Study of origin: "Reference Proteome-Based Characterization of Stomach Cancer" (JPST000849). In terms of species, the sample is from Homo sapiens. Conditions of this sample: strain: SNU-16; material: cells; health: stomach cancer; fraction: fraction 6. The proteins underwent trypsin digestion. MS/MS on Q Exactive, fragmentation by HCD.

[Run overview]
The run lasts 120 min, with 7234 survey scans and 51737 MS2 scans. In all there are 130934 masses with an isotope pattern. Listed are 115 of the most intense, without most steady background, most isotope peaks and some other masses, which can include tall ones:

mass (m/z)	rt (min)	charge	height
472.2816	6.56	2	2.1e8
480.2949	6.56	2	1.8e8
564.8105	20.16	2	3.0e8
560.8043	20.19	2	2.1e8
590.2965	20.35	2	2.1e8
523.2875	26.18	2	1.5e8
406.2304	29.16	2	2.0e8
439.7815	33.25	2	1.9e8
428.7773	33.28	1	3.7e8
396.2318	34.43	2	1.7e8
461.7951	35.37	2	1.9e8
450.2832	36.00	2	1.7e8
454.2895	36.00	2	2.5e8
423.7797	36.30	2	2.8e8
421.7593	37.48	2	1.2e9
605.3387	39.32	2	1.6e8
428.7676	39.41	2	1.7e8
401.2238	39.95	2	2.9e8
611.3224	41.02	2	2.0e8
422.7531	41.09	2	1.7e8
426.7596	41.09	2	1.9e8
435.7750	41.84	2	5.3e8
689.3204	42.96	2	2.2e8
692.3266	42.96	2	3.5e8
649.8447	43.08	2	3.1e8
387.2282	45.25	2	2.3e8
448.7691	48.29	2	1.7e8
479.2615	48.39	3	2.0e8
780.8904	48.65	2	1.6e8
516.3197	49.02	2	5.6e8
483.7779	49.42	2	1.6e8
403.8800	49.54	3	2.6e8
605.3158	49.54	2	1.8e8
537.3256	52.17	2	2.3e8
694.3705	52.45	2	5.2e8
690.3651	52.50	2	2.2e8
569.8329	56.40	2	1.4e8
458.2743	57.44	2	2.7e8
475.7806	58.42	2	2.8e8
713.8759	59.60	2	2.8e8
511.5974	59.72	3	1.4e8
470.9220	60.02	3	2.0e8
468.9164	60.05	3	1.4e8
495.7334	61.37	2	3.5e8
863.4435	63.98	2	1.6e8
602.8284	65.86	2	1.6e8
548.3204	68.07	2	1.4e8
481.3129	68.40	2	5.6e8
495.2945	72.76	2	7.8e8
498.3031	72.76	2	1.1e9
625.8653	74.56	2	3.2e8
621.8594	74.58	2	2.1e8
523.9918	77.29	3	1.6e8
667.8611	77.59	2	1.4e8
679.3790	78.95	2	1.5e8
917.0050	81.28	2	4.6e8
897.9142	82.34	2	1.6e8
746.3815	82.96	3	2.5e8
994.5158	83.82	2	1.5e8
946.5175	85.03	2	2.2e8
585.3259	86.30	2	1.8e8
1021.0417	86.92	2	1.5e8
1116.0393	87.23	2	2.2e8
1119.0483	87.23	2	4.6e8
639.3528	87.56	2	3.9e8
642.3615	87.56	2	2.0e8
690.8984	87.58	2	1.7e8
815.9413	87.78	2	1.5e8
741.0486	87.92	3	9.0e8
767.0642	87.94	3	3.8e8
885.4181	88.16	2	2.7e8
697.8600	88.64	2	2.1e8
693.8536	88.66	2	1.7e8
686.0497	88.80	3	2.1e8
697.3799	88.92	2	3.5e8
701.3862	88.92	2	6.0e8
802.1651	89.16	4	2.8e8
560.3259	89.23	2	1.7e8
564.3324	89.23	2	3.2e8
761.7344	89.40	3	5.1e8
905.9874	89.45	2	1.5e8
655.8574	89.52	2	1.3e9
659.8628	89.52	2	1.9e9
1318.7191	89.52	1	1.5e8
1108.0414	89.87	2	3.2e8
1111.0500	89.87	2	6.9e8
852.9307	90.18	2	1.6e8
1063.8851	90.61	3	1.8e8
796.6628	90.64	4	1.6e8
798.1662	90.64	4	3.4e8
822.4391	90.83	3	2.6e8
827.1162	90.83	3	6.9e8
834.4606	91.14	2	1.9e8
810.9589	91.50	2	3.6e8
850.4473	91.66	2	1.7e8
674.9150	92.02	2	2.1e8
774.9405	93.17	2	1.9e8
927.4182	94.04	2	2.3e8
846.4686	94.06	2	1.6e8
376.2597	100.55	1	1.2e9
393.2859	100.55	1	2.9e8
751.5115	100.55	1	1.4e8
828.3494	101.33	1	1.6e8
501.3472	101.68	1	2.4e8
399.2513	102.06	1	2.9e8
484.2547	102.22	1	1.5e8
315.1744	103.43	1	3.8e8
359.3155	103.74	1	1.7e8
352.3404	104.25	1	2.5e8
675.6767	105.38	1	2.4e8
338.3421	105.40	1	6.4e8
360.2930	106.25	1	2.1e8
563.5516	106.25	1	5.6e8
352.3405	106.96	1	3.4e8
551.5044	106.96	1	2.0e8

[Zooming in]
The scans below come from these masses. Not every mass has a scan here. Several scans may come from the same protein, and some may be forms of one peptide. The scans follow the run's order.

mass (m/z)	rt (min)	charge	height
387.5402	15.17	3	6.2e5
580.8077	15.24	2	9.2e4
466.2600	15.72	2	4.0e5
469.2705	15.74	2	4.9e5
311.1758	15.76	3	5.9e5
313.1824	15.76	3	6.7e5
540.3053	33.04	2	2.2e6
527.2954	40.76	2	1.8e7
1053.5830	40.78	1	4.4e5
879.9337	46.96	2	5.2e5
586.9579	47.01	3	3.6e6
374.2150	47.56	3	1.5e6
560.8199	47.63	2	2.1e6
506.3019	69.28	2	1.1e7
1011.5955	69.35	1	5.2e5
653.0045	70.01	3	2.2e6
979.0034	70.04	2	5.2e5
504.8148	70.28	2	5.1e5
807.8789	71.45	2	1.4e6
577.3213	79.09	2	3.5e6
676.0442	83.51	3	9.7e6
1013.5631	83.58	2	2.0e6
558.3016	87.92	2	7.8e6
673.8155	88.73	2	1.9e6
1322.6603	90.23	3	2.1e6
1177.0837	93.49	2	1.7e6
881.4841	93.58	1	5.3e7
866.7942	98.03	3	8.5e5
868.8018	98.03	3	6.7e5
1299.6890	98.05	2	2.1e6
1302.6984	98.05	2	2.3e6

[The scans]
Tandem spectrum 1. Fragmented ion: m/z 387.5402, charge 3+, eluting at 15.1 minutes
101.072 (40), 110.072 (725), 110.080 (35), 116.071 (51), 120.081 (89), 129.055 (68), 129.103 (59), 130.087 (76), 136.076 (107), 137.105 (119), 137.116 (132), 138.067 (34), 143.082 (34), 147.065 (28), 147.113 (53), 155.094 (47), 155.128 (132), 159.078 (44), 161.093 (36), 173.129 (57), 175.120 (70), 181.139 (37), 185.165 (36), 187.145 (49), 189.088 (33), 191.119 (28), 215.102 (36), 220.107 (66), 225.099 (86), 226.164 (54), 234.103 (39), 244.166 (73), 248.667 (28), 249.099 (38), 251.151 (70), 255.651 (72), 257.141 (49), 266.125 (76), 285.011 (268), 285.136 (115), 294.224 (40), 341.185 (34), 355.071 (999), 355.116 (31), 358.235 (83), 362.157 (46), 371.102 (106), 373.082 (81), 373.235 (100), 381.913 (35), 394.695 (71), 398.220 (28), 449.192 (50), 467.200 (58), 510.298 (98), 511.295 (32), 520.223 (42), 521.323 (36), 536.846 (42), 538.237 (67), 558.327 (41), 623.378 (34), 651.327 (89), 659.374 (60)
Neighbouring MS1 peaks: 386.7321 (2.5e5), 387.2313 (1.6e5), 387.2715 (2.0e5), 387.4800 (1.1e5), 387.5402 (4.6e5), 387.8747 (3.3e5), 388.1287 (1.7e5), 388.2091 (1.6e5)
Labelled peaks: y1 (155.128) | y2 (226.164) | y3 (373.235) | y4 (510.298) | y4++ (255.651) | y5 (623.378) | b2 (266.125) | b4 (467.200) | b4++ (234.103) | b5 (538.237) | b6 (651.327) | b7++ (394.695) | y1-H2O (137.116) | b2-NH3 (249.099) | b3-H2O (362.157) | b4-H2O (449.192) | b4-H2O++ (225.099) | b5-H2O (520.223) | internal LHF (398.220) | immonium Q (101.072) | immonium H (110.072) | immonium F (120.081)
Possible identities: {"HQNSALHFAK(+8)": "99%"}

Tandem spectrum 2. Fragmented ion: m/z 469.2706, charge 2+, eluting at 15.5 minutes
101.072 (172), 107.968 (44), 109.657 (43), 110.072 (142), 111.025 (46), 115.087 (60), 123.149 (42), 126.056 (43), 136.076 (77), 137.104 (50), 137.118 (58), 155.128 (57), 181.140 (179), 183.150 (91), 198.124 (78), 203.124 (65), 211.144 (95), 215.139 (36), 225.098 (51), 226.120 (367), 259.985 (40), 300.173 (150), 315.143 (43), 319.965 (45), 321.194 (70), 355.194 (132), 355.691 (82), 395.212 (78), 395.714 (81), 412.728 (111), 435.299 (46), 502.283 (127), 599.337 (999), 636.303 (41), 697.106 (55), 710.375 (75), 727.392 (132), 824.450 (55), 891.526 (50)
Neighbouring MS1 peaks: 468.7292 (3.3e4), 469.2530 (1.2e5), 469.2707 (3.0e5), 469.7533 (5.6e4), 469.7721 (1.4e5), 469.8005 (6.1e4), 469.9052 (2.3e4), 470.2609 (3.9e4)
Labelled peaks: y1 (181.140) | y4 (502.283) | y5 (599.337) | y5++ (300.173) | y6 (727.392) | y7 (824.450) | y7++ (412.728) | b2 (211.144) | y6-NH3 (710.375) | y6-H2O++ (355.194) | y6-NH3++ (355.691) | b3-H2O (321.194) | a2 (183.150) | internal PQ-CO (198.124) | internal SH (225.098) | internal PQ (226.120) | immonium Q (101.072) | immonium H (110.072)
Possible identities: {"LPQPPSHR(+6)": "99%"}

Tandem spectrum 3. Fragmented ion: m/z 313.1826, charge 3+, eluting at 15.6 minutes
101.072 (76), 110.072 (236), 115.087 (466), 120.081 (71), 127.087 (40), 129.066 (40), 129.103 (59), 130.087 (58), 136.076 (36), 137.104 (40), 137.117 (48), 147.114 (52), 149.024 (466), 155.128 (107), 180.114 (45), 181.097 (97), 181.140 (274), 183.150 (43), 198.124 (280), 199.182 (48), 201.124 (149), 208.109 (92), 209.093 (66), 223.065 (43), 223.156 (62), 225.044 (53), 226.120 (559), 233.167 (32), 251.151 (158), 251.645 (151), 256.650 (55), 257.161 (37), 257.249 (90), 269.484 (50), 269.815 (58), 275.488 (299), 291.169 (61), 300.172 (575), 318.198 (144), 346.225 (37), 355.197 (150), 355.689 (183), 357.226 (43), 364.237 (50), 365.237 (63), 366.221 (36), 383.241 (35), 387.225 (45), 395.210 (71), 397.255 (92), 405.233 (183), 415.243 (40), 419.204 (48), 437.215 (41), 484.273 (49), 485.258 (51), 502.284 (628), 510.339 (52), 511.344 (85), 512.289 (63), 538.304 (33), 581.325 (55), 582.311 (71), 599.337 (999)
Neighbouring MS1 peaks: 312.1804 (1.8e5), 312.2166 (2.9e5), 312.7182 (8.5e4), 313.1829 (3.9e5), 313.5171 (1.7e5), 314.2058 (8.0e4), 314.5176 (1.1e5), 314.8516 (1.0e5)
The same neutral mass as scan 2, in a different charge state and at about the same time. Recurring here: that scan's y1, y4, y5 and y5++.
Labelled peaks: y1 (181.140) | y2 (318.198) | y3 (405.233) | y4 (502.284) | y4++ (251.645) | y5 (599.337) | y5++ (300.172) | y7+++ (275.488) | y3-H2O (387.225) | y4-H2O (484.273) | y4-NH3 (485.258) | y5-H2O (581.325) | y5-NH3 (582.311) | y5-H2O++ (291.169) | y6-H2O++ (355.197) | y6-NH3++ (355.689) | a2 (183.150) | internal PQ-CO (198.124) | internal PQ (226.120) | internal PPSH (419.204) | immonium Q (101.072) | immonium H (110.072)
Possible identities: {"LPQPPSHR(+6)": "99%"}

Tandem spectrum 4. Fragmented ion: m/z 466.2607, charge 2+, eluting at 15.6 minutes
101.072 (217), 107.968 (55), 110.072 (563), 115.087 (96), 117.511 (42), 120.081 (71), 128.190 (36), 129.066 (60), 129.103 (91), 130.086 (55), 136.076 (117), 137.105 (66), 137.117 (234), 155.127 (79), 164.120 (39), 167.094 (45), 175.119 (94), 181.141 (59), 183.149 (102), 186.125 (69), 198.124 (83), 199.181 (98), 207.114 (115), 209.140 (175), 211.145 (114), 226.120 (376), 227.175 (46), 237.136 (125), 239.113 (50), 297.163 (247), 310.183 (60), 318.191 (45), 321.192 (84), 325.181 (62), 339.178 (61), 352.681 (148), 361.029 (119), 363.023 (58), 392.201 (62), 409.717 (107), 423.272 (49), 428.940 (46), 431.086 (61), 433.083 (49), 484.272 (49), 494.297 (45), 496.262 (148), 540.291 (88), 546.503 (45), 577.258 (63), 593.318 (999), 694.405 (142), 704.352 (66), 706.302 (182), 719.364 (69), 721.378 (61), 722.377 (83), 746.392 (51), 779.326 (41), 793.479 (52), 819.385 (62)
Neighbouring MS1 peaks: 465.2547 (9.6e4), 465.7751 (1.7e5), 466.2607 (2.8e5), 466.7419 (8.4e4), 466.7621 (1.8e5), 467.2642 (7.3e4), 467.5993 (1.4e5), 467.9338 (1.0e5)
Compared with scan 3, the neutral mass is about 6.02 Da lighter. Moved by the same mass, divided by the ion's charge: scan 3's y1 to 175.119, y4 to 496.262, y5 to 593.318, y5++ to 297.163.
Labelled peaks: y1 (175.119) | y4 (496.262) | y5 (593.318) | y5++ (297.163) | y6 (721.378) | y7++ (409.717) | b2 (211.145) | y6-NH3 (704.352) | y6-NH3++ (352.681) | b3-H2O (321.192) | a2 (183.149) | immonium Q (101.072) | immonium H (110.072)
Possible identities: {"LPQPPSHR": "95%"}

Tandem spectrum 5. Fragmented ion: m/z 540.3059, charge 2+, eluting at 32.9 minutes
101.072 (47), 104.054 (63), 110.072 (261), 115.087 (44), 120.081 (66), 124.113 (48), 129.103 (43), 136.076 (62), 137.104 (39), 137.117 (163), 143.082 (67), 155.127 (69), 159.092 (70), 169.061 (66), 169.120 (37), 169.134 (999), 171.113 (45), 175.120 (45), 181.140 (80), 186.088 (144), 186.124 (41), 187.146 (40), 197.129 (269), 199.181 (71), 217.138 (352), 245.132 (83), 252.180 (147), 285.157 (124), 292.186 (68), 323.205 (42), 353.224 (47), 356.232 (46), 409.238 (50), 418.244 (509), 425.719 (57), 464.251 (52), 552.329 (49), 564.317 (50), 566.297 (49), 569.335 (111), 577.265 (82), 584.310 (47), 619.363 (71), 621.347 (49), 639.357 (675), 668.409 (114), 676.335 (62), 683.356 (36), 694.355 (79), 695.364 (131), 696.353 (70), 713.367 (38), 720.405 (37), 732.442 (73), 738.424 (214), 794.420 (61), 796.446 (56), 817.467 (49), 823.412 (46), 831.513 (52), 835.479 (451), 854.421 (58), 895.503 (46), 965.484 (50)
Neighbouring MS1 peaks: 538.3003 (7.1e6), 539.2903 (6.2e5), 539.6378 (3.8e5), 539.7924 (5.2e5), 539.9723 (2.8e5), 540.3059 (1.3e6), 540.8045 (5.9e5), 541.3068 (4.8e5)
Labelled peaks: y1 (155.127) | y2 (252.180) | y3 (353.224) | y5 (552.329) | y6 (639.357) | y7 (738.424) | y8 (835.479) | y8++ (418.244) | b2 (245.132) | y1-H2O (137.117) | y6-H2O (621.347) | y8-H2O (817.467) | y8-H2O++ (409.238) | a2 (217.138) | immonium Q (101.072) | immonium M (104.054)
Possible identities: {"LMPVSAQTPK(+8)": "99%"}

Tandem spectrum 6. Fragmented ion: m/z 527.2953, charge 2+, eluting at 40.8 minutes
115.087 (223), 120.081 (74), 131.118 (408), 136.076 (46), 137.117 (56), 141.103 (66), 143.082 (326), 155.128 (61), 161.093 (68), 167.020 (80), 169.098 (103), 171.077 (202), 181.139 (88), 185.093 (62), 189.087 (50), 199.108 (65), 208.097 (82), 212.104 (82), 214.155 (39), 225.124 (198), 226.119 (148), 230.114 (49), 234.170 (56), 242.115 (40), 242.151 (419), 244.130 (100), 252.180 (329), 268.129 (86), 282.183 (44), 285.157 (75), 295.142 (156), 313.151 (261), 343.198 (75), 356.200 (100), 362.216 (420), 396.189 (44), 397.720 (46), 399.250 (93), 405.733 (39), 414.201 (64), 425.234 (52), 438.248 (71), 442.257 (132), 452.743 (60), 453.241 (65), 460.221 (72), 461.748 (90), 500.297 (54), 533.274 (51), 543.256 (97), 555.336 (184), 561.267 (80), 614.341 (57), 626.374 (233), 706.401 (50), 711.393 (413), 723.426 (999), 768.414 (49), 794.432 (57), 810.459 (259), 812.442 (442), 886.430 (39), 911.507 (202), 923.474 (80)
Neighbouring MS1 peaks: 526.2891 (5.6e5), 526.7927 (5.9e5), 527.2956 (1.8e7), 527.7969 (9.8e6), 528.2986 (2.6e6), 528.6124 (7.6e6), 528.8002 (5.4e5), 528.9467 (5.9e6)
Labelled peaks: y1 (181.139) | y3 (442.257) | y4 (555.336) | y5 (626.374) | y6 (723.426) | y6++ (362.216) | y7 (810.459) | y7++ (405.733) | y8 (911.507) | b2 (143.082) | b3 (244.130) | y6-NH3 (706.401) | b3-H2O (226.119) | b4-H2O (313.151) | a2 (115.087) | internal PA-CO (141.103) | internal TS-CO (161.093) | internal PA (169.098) | internal TS-H2O (171.077) | internal SP (185.093) | internal TS (189.087) | internal PAL (282.183) | immonium F (120.081)
Possible identities: {"AATSPALFNR(+6)": "99%"}

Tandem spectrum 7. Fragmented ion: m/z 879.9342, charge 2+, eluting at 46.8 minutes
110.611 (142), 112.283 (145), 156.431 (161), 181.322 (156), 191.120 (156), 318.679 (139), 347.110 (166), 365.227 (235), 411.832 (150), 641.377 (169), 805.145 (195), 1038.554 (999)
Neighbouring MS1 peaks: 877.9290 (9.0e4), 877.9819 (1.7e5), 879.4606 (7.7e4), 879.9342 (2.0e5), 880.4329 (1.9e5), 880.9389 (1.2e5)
Labelled peaks: y3 (365.227) | y5 (641.377) | y8 (1038.554)
Possible identities: {"FTQDTQPHYIYSPR(+6)": "60%"}

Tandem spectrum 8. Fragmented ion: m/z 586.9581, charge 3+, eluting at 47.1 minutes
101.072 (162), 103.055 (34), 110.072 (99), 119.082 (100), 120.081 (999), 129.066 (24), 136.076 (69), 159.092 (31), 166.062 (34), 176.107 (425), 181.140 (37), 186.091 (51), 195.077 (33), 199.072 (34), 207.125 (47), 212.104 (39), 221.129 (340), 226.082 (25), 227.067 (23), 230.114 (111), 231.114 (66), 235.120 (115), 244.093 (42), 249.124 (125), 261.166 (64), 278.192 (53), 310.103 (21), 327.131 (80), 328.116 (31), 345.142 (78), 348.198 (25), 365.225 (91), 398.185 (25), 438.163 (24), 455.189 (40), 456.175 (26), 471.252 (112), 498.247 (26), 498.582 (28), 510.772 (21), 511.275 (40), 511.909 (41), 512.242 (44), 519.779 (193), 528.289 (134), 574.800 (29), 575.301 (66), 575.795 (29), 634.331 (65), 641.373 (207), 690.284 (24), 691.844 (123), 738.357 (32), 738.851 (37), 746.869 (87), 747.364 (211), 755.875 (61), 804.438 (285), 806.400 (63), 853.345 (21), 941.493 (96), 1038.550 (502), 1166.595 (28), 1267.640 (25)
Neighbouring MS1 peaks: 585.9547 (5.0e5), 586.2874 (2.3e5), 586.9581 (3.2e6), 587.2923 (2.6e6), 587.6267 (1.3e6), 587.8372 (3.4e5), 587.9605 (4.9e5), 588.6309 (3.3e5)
Labelled peaks: y1 (181.140) | y2 (278.192) | y3 (365.225) | y4 (528.289) | y5 (641.373) | y6 (804.438) | y7 (941.493) | y7++ (471.252) | y8 (1038.550) | y8++ (519.779) | y10++ (634.331) | y11++ (691.844) | y12++ (755.875) | y13++ (806.400) | b2 (249.124) | y2-NH3 (261.166) | y3-NH3 (348.198) | y8-H2O++ (510.772) | y9-H2O++ (574.800) | y12-H2O++ (746.869) | y12-NH3++ (747.364) | b2-H2O (231.114) | a2 (221.129) | internal PH-CO (207.125) | internal TQ-H2O (212.104) | internal TQ (230.114) | internal PH (235.120) | internal QD (244.093) | internal TQD-H2O (327.131) | internal TQD (345.142) | internal PHY (398.185) | immonium Q (101.072) | immonium H (110.072) | immonium F (120.081) | immonium Y (136.076)
Possible identities: {"FTQDTQPHYIYSPR(+6)": "99%"}

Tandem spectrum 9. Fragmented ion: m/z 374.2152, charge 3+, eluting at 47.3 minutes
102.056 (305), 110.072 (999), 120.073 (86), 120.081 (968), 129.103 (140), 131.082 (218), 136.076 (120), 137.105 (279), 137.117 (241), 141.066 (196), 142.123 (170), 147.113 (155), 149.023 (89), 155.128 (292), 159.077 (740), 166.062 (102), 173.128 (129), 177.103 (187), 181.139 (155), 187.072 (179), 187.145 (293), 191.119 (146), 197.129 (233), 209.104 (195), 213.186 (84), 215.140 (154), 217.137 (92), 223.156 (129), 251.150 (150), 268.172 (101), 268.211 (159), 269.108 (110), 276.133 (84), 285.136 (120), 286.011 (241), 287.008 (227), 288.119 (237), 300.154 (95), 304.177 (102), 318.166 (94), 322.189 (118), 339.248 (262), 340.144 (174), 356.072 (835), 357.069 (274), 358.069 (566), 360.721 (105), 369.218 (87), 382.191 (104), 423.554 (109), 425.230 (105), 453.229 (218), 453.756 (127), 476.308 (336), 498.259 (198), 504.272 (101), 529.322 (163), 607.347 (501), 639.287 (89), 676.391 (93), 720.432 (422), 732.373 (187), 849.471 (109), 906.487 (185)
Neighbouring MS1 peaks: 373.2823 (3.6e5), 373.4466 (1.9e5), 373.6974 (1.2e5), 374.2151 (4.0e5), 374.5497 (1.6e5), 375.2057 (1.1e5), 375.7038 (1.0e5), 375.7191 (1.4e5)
Labelled peaks: y1 (155.128) | y2 (268.211) | y3 (339.248) | y4 (476.308) | y5 (607.347) | y5++ (304.177) | y6 (720.432) | y6++ (360.721) | y7 (849.471) | y8 (906.487) | y8++ (453.756) | y9++ (504.272) | b2 (215.140) | y1-H2O (137.117) | b2-H2O (197.129) | a2 (187.145) | internal TGE (288.119) | internal GEI (300.154) | internal HAL (322.189) | internal MHA (340.144) | internal IMH (382.191) | internal IMHA (453.229) | immonium E (102.056) | immonium H (110.072)
Possible identities: {"ITGEIMHALK(+8)": "99%"}

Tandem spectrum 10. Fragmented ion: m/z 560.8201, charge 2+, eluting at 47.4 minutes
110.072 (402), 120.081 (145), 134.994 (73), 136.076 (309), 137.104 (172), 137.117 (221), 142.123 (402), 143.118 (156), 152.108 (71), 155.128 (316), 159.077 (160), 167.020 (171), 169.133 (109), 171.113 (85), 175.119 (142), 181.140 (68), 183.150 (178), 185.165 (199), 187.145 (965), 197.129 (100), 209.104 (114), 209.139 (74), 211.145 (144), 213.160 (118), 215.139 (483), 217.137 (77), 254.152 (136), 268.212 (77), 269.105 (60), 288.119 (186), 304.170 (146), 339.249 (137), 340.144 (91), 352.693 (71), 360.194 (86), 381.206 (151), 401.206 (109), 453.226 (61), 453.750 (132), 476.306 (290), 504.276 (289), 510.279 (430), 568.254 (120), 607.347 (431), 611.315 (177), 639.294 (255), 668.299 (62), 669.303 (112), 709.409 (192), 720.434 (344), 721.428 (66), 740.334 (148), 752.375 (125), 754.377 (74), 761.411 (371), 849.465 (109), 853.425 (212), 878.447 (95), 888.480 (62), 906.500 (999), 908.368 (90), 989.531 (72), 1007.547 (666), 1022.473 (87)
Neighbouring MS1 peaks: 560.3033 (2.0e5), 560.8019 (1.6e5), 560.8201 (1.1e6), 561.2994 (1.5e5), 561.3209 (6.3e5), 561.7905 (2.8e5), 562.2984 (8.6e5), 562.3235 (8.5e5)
Same neutral mass as scan 9, in a different charge state and at about the same time. Recurring here: that scan's y3, y4, y5, y6, y7, y8, y8++ and y9++.
Labelled peaks: y1 (155.128) | y2 (268.212) | y3 (339.249) | y4 (476.306) | y5 (607.347) | y6 (720.434) | y7 (849.465) | y8 (906.500) | y8++ (453.750) | y9 (1007.547) | y9++ (504.276) | b2 (215.139) | b4 (401.206) | b8 (853.425) | y1-H2O (137.117) | y8-H2O (888.480) | y9-H2O (989.531) | b2-H2O (197.129) | b3-H2O (254.152) | a2 (187.145) | internal TG (159.077) | internal HA (209.104) | internal MH (269.105) | internal TGE (288.119) | internal MHA (340.144) | internal IMHA (453.226) | immonium H (110.072)
Possible identities: {"ITGEIMHALK(+8)": "99%"}

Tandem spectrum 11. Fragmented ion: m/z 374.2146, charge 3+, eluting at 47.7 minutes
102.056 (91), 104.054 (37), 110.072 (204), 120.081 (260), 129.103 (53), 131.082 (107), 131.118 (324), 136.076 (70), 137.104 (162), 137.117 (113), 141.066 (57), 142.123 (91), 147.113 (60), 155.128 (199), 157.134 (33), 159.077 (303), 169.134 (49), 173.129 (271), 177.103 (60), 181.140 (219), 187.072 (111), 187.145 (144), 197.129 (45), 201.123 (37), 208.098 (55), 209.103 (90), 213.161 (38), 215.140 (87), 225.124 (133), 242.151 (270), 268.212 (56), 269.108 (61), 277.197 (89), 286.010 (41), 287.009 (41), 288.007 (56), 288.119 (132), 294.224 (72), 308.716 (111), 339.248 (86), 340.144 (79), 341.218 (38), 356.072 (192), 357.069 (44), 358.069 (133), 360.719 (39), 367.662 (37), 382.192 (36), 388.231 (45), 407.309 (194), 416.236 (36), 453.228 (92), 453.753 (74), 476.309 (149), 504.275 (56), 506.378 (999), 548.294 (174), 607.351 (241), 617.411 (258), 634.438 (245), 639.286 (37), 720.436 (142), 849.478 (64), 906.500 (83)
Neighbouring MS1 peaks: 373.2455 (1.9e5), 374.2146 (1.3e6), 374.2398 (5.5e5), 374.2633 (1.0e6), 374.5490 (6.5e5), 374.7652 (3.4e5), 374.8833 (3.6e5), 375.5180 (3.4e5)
Same precursor as scan 9 and at about the same time. The peaks in common include scan 9's y4, y5, y6, y6++, y7, y8, y8++ and y9++.
Labelled peaks: y1 (155.128) | y2 (268.212) | y3 (339.248) | y4 (476.309) | y5 (607.351) | y6 (720.436) | y6++ (360.719) | y7 (849.478) | y8 (906.500) | y8++ (453.753) | y9++ (504.275) | b2 (215.140) | y1-H2O (137.117) | y7-H2O++ (416.236) | b2-H2O (197.129) | a2 (187.145) | internal TGE (288.119) | internal MHA (340.144) | internal IMH (382.192) | internal IMHA (453.228) | immonium E (102.056) | immonium M (104.054) | immonium H (110.072)
Possible identities: {"ITGEIMHALK(+8)": "99%"}

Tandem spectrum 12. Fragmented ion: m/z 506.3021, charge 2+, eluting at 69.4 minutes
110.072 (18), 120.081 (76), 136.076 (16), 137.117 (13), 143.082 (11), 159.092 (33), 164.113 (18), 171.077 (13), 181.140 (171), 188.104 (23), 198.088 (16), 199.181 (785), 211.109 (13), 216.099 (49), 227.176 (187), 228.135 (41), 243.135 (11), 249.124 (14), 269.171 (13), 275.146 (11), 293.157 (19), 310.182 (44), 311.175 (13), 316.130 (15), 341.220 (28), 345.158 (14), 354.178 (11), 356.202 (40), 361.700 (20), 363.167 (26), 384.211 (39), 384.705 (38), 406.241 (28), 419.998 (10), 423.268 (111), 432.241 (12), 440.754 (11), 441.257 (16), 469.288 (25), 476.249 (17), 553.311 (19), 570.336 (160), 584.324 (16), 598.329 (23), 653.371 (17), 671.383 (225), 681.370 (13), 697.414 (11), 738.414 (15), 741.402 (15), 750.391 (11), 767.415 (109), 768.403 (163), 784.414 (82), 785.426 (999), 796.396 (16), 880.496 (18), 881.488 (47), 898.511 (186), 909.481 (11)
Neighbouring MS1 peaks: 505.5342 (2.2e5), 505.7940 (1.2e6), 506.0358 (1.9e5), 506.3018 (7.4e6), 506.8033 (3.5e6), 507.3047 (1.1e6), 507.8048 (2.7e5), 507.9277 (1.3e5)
Labelled peaks: y1 (181.140) | y2 (310.182) | y3 (423.268) | y4 (570.336) | y5 (671.383) | y6 (785.426) | y7 (898.511) | b2 (227.176) | b3 (341.220) | y1-NH3 (164.113) | y2-NH3 (293.157) | y3-NH3 (406.241) | y4-NH3 (553.311) | y5-H2O (653.371) | y6-H2O (767.415) | y6-NH3 (768.403) | y6-H2O++ (384.211) | y6-NH3++ (384.705) | y7-H2O (880.496) | y7-NH3 (881.488) | y7-H2O++ (440.754) | a2 (199.181) | internal NT-CO (188.104) | internal NT-H2O (198.088) | internal NT (216.099) | internal LN (228.135) | internal LE (243.135) | internal TF (249.124) | internal NTF-H2O (345.158) | internal NTF (363.167) | internal LNTF (476.249) | immonium F (120.081)
Possible identities: {"LLNTFLER(+6)": "99%"}

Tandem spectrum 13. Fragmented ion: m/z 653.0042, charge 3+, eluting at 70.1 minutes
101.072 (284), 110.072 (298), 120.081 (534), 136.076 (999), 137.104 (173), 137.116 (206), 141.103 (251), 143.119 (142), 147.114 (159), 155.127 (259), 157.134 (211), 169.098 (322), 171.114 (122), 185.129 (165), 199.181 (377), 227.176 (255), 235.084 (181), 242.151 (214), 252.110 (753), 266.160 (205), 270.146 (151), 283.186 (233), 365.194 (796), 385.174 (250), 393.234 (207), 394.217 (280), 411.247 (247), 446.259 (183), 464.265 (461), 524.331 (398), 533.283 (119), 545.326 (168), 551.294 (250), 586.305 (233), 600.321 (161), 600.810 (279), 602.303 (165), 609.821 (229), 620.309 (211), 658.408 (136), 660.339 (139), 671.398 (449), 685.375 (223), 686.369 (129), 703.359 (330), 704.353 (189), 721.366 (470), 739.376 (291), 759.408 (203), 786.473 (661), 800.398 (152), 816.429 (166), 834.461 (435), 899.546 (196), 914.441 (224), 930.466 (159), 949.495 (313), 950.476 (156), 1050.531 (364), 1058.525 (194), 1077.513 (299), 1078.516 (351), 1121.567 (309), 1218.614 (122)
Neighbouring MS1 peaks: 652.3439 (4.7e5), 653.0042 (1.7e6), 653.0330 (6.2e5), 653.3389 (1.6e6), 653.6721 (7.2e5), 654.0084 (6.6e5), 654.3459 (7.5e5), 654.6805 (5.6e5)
Labelled peaks: y1 (155.127) | y2 (283.186) | y3 (411.247) | y4 (524.331) | y5 (671.398) | y6 (834.461) | y7 (949.495) | y8 (1050.531) | y9 (1121.567) | y10 (1218.614) | y10++ (609.821) | y11++ (660.339) | b2 (252.110) | b3 (365.194) | b4 (464.265) | b5 (551.294) | b7 (739.376) | y1-H2O (137.116) | y2-NH3 (266.160) | y3-H2O (393.234) | y3-NH3 (394.217) | y10-H2O++ (600.810) | b2-NH3 (235.084) | b4-H2O (446.259) | b5-H2O (533.283) | b6-H2O (620.309) | b7-H2O (721.366) | internal PA-CO (141.103) | internal PA (169.098) | internal LQ (242.151) | internal TPA (270.146) | internal PATD (385.174) | immonium Q (101.072) | immonium H (110.072) | immonium F (120.081) | immonium Y (136.076)
Possible identities: {"NHLVSSTPATDYFLQQK(+8)": "99%"}

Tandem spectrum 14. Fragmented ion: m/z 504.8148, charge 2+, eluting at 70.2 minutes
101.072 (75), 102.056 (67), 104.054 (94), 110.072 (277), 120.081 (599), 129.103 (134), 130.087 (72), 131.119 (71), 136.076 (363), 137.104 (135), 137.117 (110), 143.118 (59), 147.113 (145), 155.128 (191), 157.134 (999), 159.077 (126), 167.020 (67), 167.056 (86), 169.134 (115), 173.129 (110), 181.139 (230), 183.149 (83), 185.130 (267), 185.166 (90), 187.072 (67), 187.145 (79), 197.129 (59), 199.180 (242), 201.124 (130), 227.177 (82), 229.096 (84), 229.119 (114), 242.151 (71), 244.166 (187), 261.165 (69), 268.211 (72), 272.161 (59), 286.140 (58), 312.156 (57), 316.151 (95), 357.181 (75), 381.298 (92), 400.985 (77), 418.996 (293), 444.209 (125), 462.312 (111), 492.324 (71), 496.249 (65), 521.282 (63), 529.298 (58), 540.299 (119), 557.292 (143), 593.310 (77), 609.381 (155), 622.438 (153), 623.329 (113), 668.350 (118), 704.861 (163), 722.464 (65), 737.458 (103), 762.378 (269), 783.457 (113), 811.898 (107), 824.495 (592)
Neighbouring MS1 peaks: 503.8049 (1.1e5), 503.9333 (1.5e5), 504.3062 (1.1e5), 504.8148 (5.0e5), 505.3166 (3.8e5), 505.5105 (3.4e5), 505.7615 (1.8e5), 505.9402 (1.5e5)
Labelled peaks: y1 (155.128) | y2 (268.211) | y3 (381.298) | y5 (622.438) | y6 (737.458) | y7 (824.495) | b2 (185.130) | b3 (272.161) | y1-H2O (137.117) | y4-NH3 (492.324) | a2 (157.134) | a3 (244.166) | internal LSD (316.151) | internal SDLQ (444.209) | immonium Q (101.072)
Possible identities: {"ALSDLQLIK(+8)": "99%"}

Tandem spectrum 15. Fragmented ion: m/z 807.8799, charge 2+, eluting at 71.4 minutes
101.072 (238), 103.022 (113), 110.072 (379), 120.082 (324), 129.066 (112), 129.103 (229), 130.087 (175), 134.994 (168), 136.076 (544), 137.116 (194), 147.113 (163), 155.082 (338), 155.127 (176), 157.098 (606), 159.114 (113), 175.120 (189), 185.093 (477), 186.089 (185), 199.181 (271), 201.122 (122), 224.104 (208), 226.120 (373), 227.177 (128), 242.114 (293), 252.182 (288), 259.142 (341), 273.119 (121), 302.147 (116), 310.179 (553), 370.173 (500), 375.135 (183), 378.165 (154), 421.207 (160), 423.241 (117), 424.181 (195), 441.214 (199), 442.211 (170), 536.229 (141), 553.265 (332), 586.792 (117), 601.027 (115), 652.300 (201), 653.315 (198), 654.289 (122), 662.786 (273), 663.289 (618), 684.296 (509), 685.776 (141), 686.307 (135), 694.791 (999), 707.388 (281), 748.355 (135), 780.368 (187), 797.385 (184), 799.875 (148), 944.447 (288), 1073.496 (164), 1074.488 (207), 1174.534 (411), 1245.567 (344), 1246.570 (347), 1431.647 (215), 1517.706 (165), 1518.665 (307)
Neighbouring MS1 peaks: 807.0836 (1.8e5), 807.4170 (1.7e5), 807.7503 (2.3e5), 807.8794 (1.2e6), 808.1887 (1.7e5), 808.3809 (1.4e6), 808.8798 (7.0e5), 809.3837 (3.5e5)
Labelled peaks: y1 (147.113) | y2 (310.179) | y4 (553.265) | y5 (684.296) | y6 (797.385) | y7 (944.447) | y8 (1073.496) | y9 (1174.534) | y10 (1245.567) | y13 (1517.706) | b2 (185.093) | b3 (242.114) | b4 (370.173) | b5 (441.214) | y1-H2O (129.103) | y1-NH3 (130.087) | y3-H2O (421.207) | y4-NH3 (536.229) | y6-NH3 (780.368) | b3-H2O (224.104) | b5-NH3 (424.181) | a2 (157.098) | internal GQ (186.089) | internal SGQ (273.119) | internal MNE (375.135) | internal TEF (378.165) | immonium Q (101.072) | immonium F (120.082) | immonium Y (136.076) | y10 isotope (1246.570)
Possible identities: {"PSGQATEFIMNEYK": "99%"}

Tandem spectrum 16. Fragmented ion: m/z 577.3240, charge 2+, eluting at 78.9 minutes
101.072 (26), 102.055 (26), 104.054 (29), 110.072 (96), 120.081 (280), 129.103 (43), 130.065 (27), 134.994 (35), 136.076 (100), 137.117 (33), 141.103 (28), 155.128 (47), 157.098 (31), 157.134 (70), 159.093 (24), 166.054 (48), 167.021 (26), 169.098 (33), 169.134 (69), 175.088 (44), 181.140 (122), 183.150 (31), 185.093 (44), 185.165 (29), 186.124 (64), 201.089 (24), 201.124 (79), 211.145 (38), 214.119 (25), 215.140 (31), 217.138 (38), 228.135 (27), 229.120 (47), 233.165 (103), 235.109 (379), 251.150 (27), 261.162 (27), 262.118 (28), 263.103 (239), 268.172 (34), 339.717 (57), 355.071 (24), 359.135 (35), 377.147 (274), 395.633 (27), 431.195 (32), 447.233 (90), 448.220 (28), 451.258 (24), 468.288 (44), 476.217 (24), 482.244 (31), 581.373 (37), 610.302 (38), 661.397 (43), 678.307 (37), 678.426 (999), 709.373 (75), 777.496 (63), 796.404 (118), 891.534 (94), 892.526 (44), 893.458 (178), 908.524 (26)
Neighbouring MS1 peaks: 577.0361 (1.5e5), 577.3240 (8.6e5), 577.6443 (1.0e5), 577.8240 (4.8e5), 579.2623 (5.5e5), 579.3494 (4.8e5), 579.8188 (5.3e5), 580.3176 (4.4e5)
Labelled peaks: y1 (181.140) | y2 (268.172) | y4 (468.288) | y5 (581.373) | y6 (678.426) | y6++ (339.717) | y7 (777.496) | y8 (891.534) | b2 (263.103) | b3 (377.147) | b4 (476.217) | y4-NH3 (451.258) | y6-NH3 (661.397) | b3-H2O (359.135) | a2 (235.109) | a4 (448.220) | internal PL-CO (183.150) | internal NV-CO (186.124) | internal LS (201.124) | internal PL (211.145) | internal NV (214.119) | internal FN (262.118) | immonium F (120.081)
Possible identities: {"DFNVPLSISR(+6)": "90%"}

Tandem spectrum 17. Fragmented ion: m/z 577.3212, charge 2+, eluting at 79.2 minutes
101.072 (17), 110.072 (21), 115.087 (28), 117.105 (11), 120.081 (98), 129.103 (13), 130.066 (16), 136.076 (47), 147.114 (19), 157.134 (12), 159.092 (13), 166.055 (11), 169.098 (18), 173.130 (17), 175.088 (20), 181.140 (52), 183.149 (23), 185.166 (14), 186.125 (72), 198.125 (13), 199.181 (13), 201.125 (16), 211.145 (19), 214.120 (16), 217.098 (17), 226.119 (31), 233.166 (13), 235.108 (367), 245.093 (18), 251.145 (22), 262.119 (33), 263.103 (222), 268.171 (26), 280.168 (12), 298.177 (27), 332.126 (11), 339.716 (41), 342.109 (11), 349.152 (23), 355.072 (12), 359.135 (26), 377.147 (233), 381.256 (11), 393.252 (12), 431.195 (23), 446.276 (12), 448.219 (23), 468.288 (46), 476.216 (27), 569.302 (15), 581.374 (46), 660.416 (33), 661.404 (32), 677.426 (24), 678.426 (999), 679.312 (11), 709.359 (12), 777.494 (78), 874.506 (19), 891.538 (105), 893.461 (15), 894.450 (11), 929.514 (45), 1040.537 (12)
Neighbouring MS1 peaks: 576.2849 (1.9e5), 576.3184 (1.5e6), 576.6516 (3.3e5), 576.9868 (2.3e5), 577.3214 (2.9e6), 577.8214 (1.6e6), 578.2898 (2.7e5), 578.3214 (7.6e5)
Same precursor as scan 16 and at about the same time. The peaks in common include scan 16's y1, y2, y4, y5, y6, y6++, y7 and y8.
Labelled peaks: y1 (181.140) | y2 (268.171) | y3 (381.256) | y4 (468.288) | y5 (581.374) | y6 (678.426) | y6++ (339.716) | y7 (777.494) | y8 (891.538) | y8++ (446.276) | b2 (263.103) | b3 (377.147) | b4 (476.216) | y2-NH3 (251.145) | y6-H2O (660.416) | y6-NH3 (661.404) | y8-NH3 (874.506) | b2-H2O (245.093) | b3-H2O (359.135) | a2 (235.108) | a3 (349.152) | a4 (448.219) | internal LS-CO (173.130) | internal PL-CO (183.149) | internal NV-CO (186.125) | internal LS (201.125) | internal PL (211.145) | internal NV (214.120) | internal FN (262.119) | internal PLS-H2O (280.168) | internal PLS (298.177) | immonium F (120.081)
Possible identities: {"DFNVPLSISR(+6)": "99%"}

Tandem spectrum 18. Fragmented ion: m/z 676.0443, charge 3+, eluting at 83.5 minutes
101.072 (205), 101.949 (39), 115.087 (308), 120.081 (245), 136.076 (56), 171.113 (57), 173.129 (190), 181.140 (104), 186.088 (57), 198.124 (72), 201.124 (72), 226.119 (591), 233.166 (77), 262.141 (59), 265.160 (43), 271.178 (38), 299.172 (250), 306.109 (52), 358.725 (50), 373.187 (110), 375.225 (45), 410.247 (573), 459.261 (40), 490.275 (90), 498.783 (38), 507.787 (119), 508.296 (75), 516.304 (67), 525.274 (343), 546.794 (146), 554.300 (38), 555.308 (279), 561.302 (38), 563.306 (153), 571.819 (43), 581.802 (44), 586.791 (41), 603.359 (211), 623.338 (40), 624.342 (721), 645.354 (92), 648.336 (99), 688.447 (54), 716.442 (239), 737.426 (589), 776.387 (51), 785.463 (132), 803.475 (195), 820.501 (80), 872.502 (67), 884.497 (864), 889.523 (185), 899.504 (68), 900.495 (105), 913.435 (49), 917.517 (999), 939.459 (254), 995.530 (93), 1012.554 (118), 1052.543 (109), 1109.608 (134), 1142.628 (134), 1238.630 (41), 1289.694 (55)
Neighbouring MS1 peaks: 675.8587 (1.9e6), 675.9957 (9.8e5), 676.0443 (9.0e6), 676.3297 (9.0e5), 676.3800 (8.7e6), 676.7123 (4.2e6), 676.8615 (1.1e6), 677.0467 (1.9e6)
Labelled peaks: y1 (181.140) | y4 (410.247) | y5 (525.274) | y6 (624.342) | y7 (737.426) | y8 (884.497) | y9 (1012.554) | y10 (1109.608) | y10++ (555.308) | b4 (490.275) | b5 (603.359) | b6 (716.442) | b6++ (358.725) | b7 (803.475) | b8 (917.517) | b8++ (459.261) | b9++ (507.787) | b10 (1142.628) | b10++ (571.819) | b11 (1289.694) | b11++ (645.354) | y2-NH3 (265.160) | y9-NH3 (995.530) | y10-NH3++ (546.794) | b7-H2O (785.463) | b8-H2O (899.504) | b8-NH3 (900.495) | b9-H2O++ (498.783) | b10-NH3++ (563.306) | a6 (688.447) | a8 (889.523) | internal LS-CO (173.129) | internal PQ-CO (198.124) | internal LS (201.124) | internal PQ (226.119) | internal PQF (373.187) | immonium Q (101.072) | immonium F (120.081)
Possible identities: {"R(+6)PTELLSNPQFIVDGATR(+6)": "99%"}

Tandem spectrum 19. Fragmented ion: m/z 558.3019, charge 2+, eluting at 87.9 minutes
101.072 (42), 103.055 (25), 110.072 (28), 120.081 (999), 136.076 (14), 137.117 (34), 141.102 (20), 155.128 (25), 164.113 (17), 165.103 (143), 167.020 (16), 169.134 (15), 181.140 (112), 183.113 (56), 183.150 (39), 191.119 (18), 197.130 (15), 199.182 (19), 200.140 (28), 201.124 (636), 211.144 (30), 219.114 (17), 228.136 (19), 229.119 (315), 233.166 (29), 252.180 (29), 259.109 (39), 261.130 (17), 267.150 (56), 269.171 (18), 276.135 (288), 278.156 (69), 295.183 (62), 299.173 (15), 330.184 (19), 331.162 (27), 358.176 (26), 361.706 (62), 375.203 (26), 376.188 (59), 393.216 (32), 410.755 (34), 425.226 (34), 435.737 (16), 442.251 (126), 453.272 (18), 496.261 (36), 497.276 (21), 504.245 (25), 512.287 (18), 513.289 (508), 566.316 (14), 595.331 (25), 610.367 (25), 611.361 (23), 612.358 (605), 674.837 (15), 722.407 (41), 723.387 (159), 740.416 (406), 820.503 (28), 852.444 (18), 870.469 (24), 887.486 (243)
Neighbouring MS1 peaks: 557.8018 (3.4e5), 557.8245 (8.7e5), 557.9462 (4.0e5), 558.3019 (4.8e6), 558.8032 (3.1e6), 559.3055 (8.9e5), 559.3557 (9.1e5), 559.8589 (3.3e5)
Labelled peaks: y1 (181.140) | y2 (295.183) | y3 (442.251) | y4 (513.289) | y5 (612.358) | y6 (740.416) | y7 (887.486) | b2 (229.119) | b3 (376.188) | b4 (504.245) | y1-NH3 (164.113) | y2-NH3 (278.156) | y3-NH3 (425.226) | y4-NH3 (496.261) | y5-NH3 (595.331) | y6-NH3 (723.387) | y7-NH3++ (435.737) | b3-H2O (358.176) | a2 (201.124) | internal AF-CO (191.119) | internal QV-CO (200.140) | internal AF (219.114) | internal QV (228.136) | internal FQ (276.135) | internal QVA (299.173) | internal FQV (375.203) | immonium Q (101.072) | immonium F (120.081)
Possible identities: {"DLFQVAFNR(+6)": "99%"}

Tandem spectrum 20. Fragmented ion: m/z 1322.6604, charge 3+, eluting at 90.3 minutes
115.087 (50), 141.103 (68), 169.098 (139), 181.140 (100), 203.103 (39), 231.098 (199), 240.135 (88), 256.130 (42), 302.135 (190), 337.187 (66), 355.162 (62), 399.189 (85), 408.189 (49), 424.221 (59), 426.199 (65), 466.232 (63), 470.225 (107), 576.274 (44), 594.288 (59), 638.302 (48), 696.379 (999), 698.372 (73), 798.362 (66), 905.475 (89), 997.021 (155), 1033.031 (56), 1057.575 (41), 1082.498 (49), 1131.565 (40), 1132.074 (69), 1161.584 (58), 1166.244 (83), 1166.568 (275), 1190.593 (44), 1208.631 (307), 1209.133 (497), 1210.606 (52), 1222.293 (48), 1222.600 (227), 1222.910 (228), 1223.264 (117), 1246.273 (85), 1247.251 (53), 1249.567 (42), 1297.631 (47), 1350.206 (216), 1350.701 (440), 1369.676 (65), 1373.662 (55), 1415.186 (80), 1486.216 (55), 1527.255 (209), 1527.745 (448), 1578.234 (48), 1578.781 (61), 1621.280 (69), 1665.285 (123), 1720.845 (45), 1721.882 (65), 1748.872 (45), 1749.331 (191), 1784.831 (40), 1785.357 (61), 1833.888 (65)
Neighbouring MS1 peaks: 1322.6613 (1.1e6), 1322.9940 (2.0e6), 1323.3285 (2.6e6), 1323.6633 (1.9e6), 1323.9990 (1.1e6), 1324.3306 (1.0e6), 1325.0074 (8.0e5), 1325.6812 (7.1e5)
Labelled peaks: y1 (181.140) | y6 (696.379) | y18++ (997.021) | y23++ (1208.631) | y25++ (1350.206) | y28++ (1527.255) | y33++ (1748.872) | b2 (231.098) | b3 (302.135) | b4 (399.189) | b5 (470.225) | y4-NH3++ (256.130) | b13-H2O (1249.567) | b18-NH3 (1784.831) | a2 (203.103) | internal APA (240.135) | internal APAP (337.187) | internal PQE (355.162) | internal PAPAS (424.221) | y23++ isotope (1209.133) | y25++ isotope (1350.701) | y28++ isotope (1527.745)
Possible identities: {"TEAPAPASSTPQEPWPGPTAPSPTSR(+6)PPWAVDPAFAER(+6)": "90%"}

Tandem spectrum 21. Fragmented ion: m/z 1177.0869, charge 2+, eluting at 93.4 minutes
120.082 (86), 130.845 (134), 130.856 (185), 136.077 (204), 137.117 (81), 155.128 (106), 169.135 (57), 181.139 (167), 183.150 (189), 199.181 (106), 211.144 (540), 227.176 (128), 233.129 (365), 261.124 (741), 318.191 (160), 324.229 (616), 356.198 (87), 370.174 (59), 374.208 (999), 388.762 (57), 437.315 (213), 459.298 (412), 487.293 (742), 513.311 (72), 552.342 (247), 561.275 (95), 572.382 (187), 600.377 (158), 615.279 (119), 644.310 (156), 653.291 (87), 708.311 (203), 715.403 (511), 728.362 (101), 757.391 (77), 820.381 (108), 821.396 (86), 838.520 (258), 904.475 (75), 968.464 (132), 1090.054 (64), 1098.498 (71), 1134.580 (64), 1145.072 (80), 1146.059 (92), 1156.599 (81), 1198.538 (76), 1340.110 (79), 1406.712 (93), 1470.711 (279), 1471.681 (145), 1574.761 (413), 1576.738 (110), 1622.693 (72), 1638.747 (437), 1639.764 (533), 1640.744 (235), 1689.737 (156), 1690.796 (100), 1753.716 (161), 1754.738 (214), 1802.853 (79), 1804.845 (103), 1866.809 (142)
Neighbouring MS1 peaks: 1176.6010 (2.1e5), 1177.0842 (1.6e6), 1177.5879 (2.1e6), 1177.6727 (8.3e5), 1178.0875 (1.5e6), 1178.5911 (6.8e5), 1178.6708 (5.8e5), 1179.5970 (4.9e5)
Labelled peaks: y1 (155.128) | y2 (318.191) | y4 (561.275) | y5 (708.311) | y6 (821.396) | y7 (968.464) | y14 (1638.747) | b2 (261.124) | b3 (374.208) | b4 (487.293) | b5 (600.377) | b6 (715.403) | y1-H2O (137.117) | y5-CH4SO (644.310) | y14-CH4SO (1574.761) | b3-H2O (356.198) | a2 (233.129) | a4 (459.298) | a5 (572.382) | internal PLI (324.229) | internal PSGQ (370.174) | internal PLII (437.315) | internal PLIID (552.342) | immonium F (120.082) | immonium Y (136.077) | y14 isotope (1639.764)
Possible identities: {"YPLIIDPSGQATEFIM(ox)NEYK(+8)": "99%"}

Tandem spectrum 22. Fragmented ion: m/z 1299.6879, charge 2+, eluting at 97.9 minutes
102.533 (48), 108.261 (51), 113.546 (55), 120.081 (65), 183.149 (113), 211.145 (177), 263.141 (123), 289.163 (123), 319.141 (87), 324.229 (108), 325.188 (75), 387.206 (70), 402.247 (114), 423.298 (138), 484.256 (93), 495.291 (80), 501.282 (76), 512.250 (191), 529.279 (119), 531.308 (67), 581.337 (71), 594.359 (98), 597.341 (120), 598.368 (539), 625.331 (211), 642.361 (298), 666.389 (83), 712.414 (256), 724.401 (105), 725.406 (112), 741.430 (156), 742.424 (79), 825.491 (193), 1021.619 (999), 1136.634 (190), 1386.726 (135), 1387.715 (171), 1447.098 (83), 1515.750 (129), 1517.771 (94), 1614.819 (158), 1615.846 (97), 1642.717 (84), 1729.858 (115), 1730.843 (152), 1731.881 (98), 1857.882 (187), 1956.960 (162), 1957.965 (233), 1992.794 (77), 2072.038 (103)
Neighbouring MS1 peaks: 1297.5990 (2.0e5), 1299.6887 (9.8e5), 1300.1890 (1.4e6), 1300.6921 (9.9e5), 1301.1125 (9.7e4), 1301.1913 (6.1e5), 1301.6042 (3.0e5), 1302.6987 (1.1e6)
Labelled peaks: y2 (289.163) | y3 (402.247) | y5 (598.368) | y6 (712.414) | y7 (825.491) | y9 (1021.619) | y10 (1136.634) | y12 (1386.726) | y15 (1729.858) | b3 (319.141) | b5 (529.279) | b6 (642.361) | b7 (741.430) | y5-NH3 (581.337) | b5-NH3 (512.250) | b6-NH3 (625.331) | b7-NH3 (724.401) | a5 (501.282) | internal PL-CO (183.149) | internal PL (211.145) | internal PLL (324.229) | internal NPL (325.188) | internal PLLV (423.298) | immonium F (120.081)
Possible identities: {"FGNPLLVQDVESYDPVLNPVLNR": "99%"}

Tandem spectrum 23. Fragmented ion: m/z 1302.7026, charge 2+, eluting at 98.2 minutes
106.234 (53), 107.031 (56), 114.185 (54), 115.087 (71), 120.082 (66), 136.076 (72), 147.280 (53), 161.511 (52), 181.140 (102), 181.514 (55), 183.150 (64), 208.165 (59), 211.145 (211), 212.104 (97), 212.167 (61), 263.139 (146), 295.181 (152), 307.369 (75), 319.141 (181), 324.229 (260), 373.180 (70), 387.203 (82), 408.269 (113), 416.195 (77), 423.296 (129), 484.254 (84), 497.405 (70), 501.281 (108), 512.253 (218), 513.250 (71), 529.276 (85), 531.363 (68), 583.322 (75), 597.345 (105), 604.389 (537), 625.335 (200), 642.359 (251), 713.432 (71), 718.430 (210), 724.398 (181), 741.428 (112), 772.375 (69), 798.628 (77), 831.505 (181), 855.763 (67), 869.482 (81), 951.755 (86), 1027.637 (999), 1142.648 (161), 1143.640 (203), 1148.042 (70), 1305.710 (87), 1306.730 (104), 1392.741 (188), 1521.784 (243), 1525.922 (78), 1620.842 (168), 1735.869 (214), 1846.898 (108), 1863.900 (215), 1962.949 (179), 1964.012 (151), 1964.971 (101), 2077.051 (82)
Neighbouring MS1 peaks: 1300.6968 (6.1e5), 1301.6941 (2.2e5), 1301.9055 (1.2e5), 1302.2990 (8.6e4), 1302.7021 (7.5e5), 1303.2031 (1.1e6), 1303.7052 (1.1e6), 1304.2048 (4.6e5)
Against scan 22, the neutral mass is about 6.03 Da heavier. Recurring here: scan 22's b3, b5, b6 and b7. Shifted by that mass: scan 22's y3 to 408.269, y5 to 604.389, y6 to 718.430, y7 to 831.505, y9 to 1027.637.
Labelled peaks: y1 (181.140) | y2 (295.181) | y3 (408.269) | y5 (604.389) | y6 (718.430) | y7 (831.505) | y9 (1027.637) | y10 (1142.648) | y11 (1305.710) | y12 (1392.741) | y13 (1521.784) | y14 (1620.842) | y15 (1735.869) | y20++ (1143.640) | b3 (319.141) | b4 (416.195) | b5 (529.276) | b6 (642.359) | b7 (741.428) | b8 (869.482) | y16-NH3 (1846.898) | b5-NH3 (512.253) | b6-NH3 (625.335) | b7-NH3 (724.398) | a5 (501.281) | a7 (713.432) | internal PL-CO (183.150) | internal PL (211.145) | internal NP (212.104) | internal PLL (324.229) | internal PLLV (423.296) | immonium F (120.082) | immonium Y (136.076)
Possible identities: {"FGNPLLVQDVESYDPVLNPVLNR(+6)": "99%"}

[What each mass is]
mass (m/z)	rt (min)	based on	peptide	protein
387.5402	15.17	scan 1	HQNSALHFAK(+8)	MPHOSPH8
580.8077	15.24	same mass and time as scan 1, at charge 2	HQNSALHFAK(+8)	MPHOSPH8
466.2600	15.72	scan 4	LPQPPSHR	DYNC1H1
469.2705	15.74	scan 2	LPQPPSHR(+6)	DYNC1H1
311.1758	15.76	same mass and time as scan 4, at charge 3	LPQPPSHR	DYNC1H1
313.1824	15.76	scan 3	LPQPPSHR(+6)	DYNC1H1
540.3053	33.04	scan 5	LMPVSAQTPK(+8)	MPHOSPH8
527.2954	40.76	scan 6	AATSPALFNR(+6)	DYNC1H1
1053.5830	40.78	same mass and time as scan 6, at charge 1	AATSPALFNR(+6)	DYNC1H1
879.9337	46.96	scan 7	FTQDTQPHYIYSPR(+6) (uncertain)	DYNC1H1, if the peptide is right
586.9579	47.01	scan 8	FTQDTQPHYIYSPR(+6)	DYNC1H1
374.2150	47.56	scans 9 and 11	ITGEIMHALK(+8)	PDLIM7
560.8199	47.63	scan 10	ITGEIMHALK(+8)	PDLIM7
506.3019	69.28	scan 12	LLNTFLER(+6)	DYNC1H1
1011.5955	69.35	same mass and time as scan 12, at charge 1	LLNTFLER(+6)	DYNC1H1
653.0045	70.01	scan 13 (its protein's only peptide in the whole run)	NHLVSSTPATDYFLQQK(+8)	OSBPL8 (rests on one peptide)
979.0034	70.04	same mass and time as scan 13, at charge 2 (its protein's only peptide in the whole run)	NHLVSSTPATDYFLQQK(+8)	OSBPL8 (rests on one peptide)
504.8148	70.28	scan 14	ALSDLQLIK(+8)	CNNM3
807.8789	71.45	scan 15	PSGQATEFIMNEYK	DYNC1H1
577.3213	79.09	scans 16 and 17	DFNVPLSISR(+6)	PDLIM7
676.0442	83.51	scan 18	R(+6)PTELLSNPQFIVDGATR(+6)	CAPN1
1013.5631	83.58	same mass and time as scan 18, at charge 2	R(+6)PTELLSNPQFIVDGATR(+6)	CAPN1
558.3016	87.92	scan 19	DLFQVAFNR(+6)	DYNC1H1
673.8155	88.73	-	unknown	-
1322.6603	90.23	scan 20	TEAPAPASSTPQEPWPGPTAPSPTSR(+6)PPWAVDPAFAER(+6)	PDLIM7
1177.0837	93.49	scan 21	YPLIIDPSGQATEFIM(ox)NEYK(+8)	DYNC1H1
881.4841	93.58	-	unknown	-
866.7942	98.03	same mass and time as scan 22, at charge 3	FGNPLLVQDVESYDPVLNPVLNR	DYNC1H1
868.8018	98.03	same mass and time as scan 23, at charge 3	FGNPLLVQDVESYDPVLNPVLNR(+6)	DYNC1H1
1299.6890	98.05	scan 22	FGNPLLVQDVESYDPVLNPVLNR	DYNC1H1
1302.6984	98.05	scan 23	FGNPLLVQDVESYDPVLNPVLNR(+6)	DYNC1H1

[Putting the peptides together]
- Scans 1 and 5: 2 peptides of M-phase phosphoprotein 8 (MPHOSPH8, Q99549). These scans cover residues 378-387 and 699-708 of its 860 residues.
- Scans 2, 3, 4, 6, 8, 12, 15, 19, 21, 22 and 23: 8 peptides of Cytoplasmic dynein 1 heavy chain 1 (DYNC1H1, Q14204). These scans cover residues 2784-2797, 3079-3088, 3133-3140, 3586-3605, 3629-3651, 3862-3870 and 4264-4271 of its 4646 residues. Scan 7 may belong here too.
- Scans 9, 10, 11, 16, 17 and 20: 3 peptides of PDZ and LIM domain protein 7 (PDLIM7, Q9NR12). These scans cover residues 23-32, 196-233 and 348-357 of its 457 residues.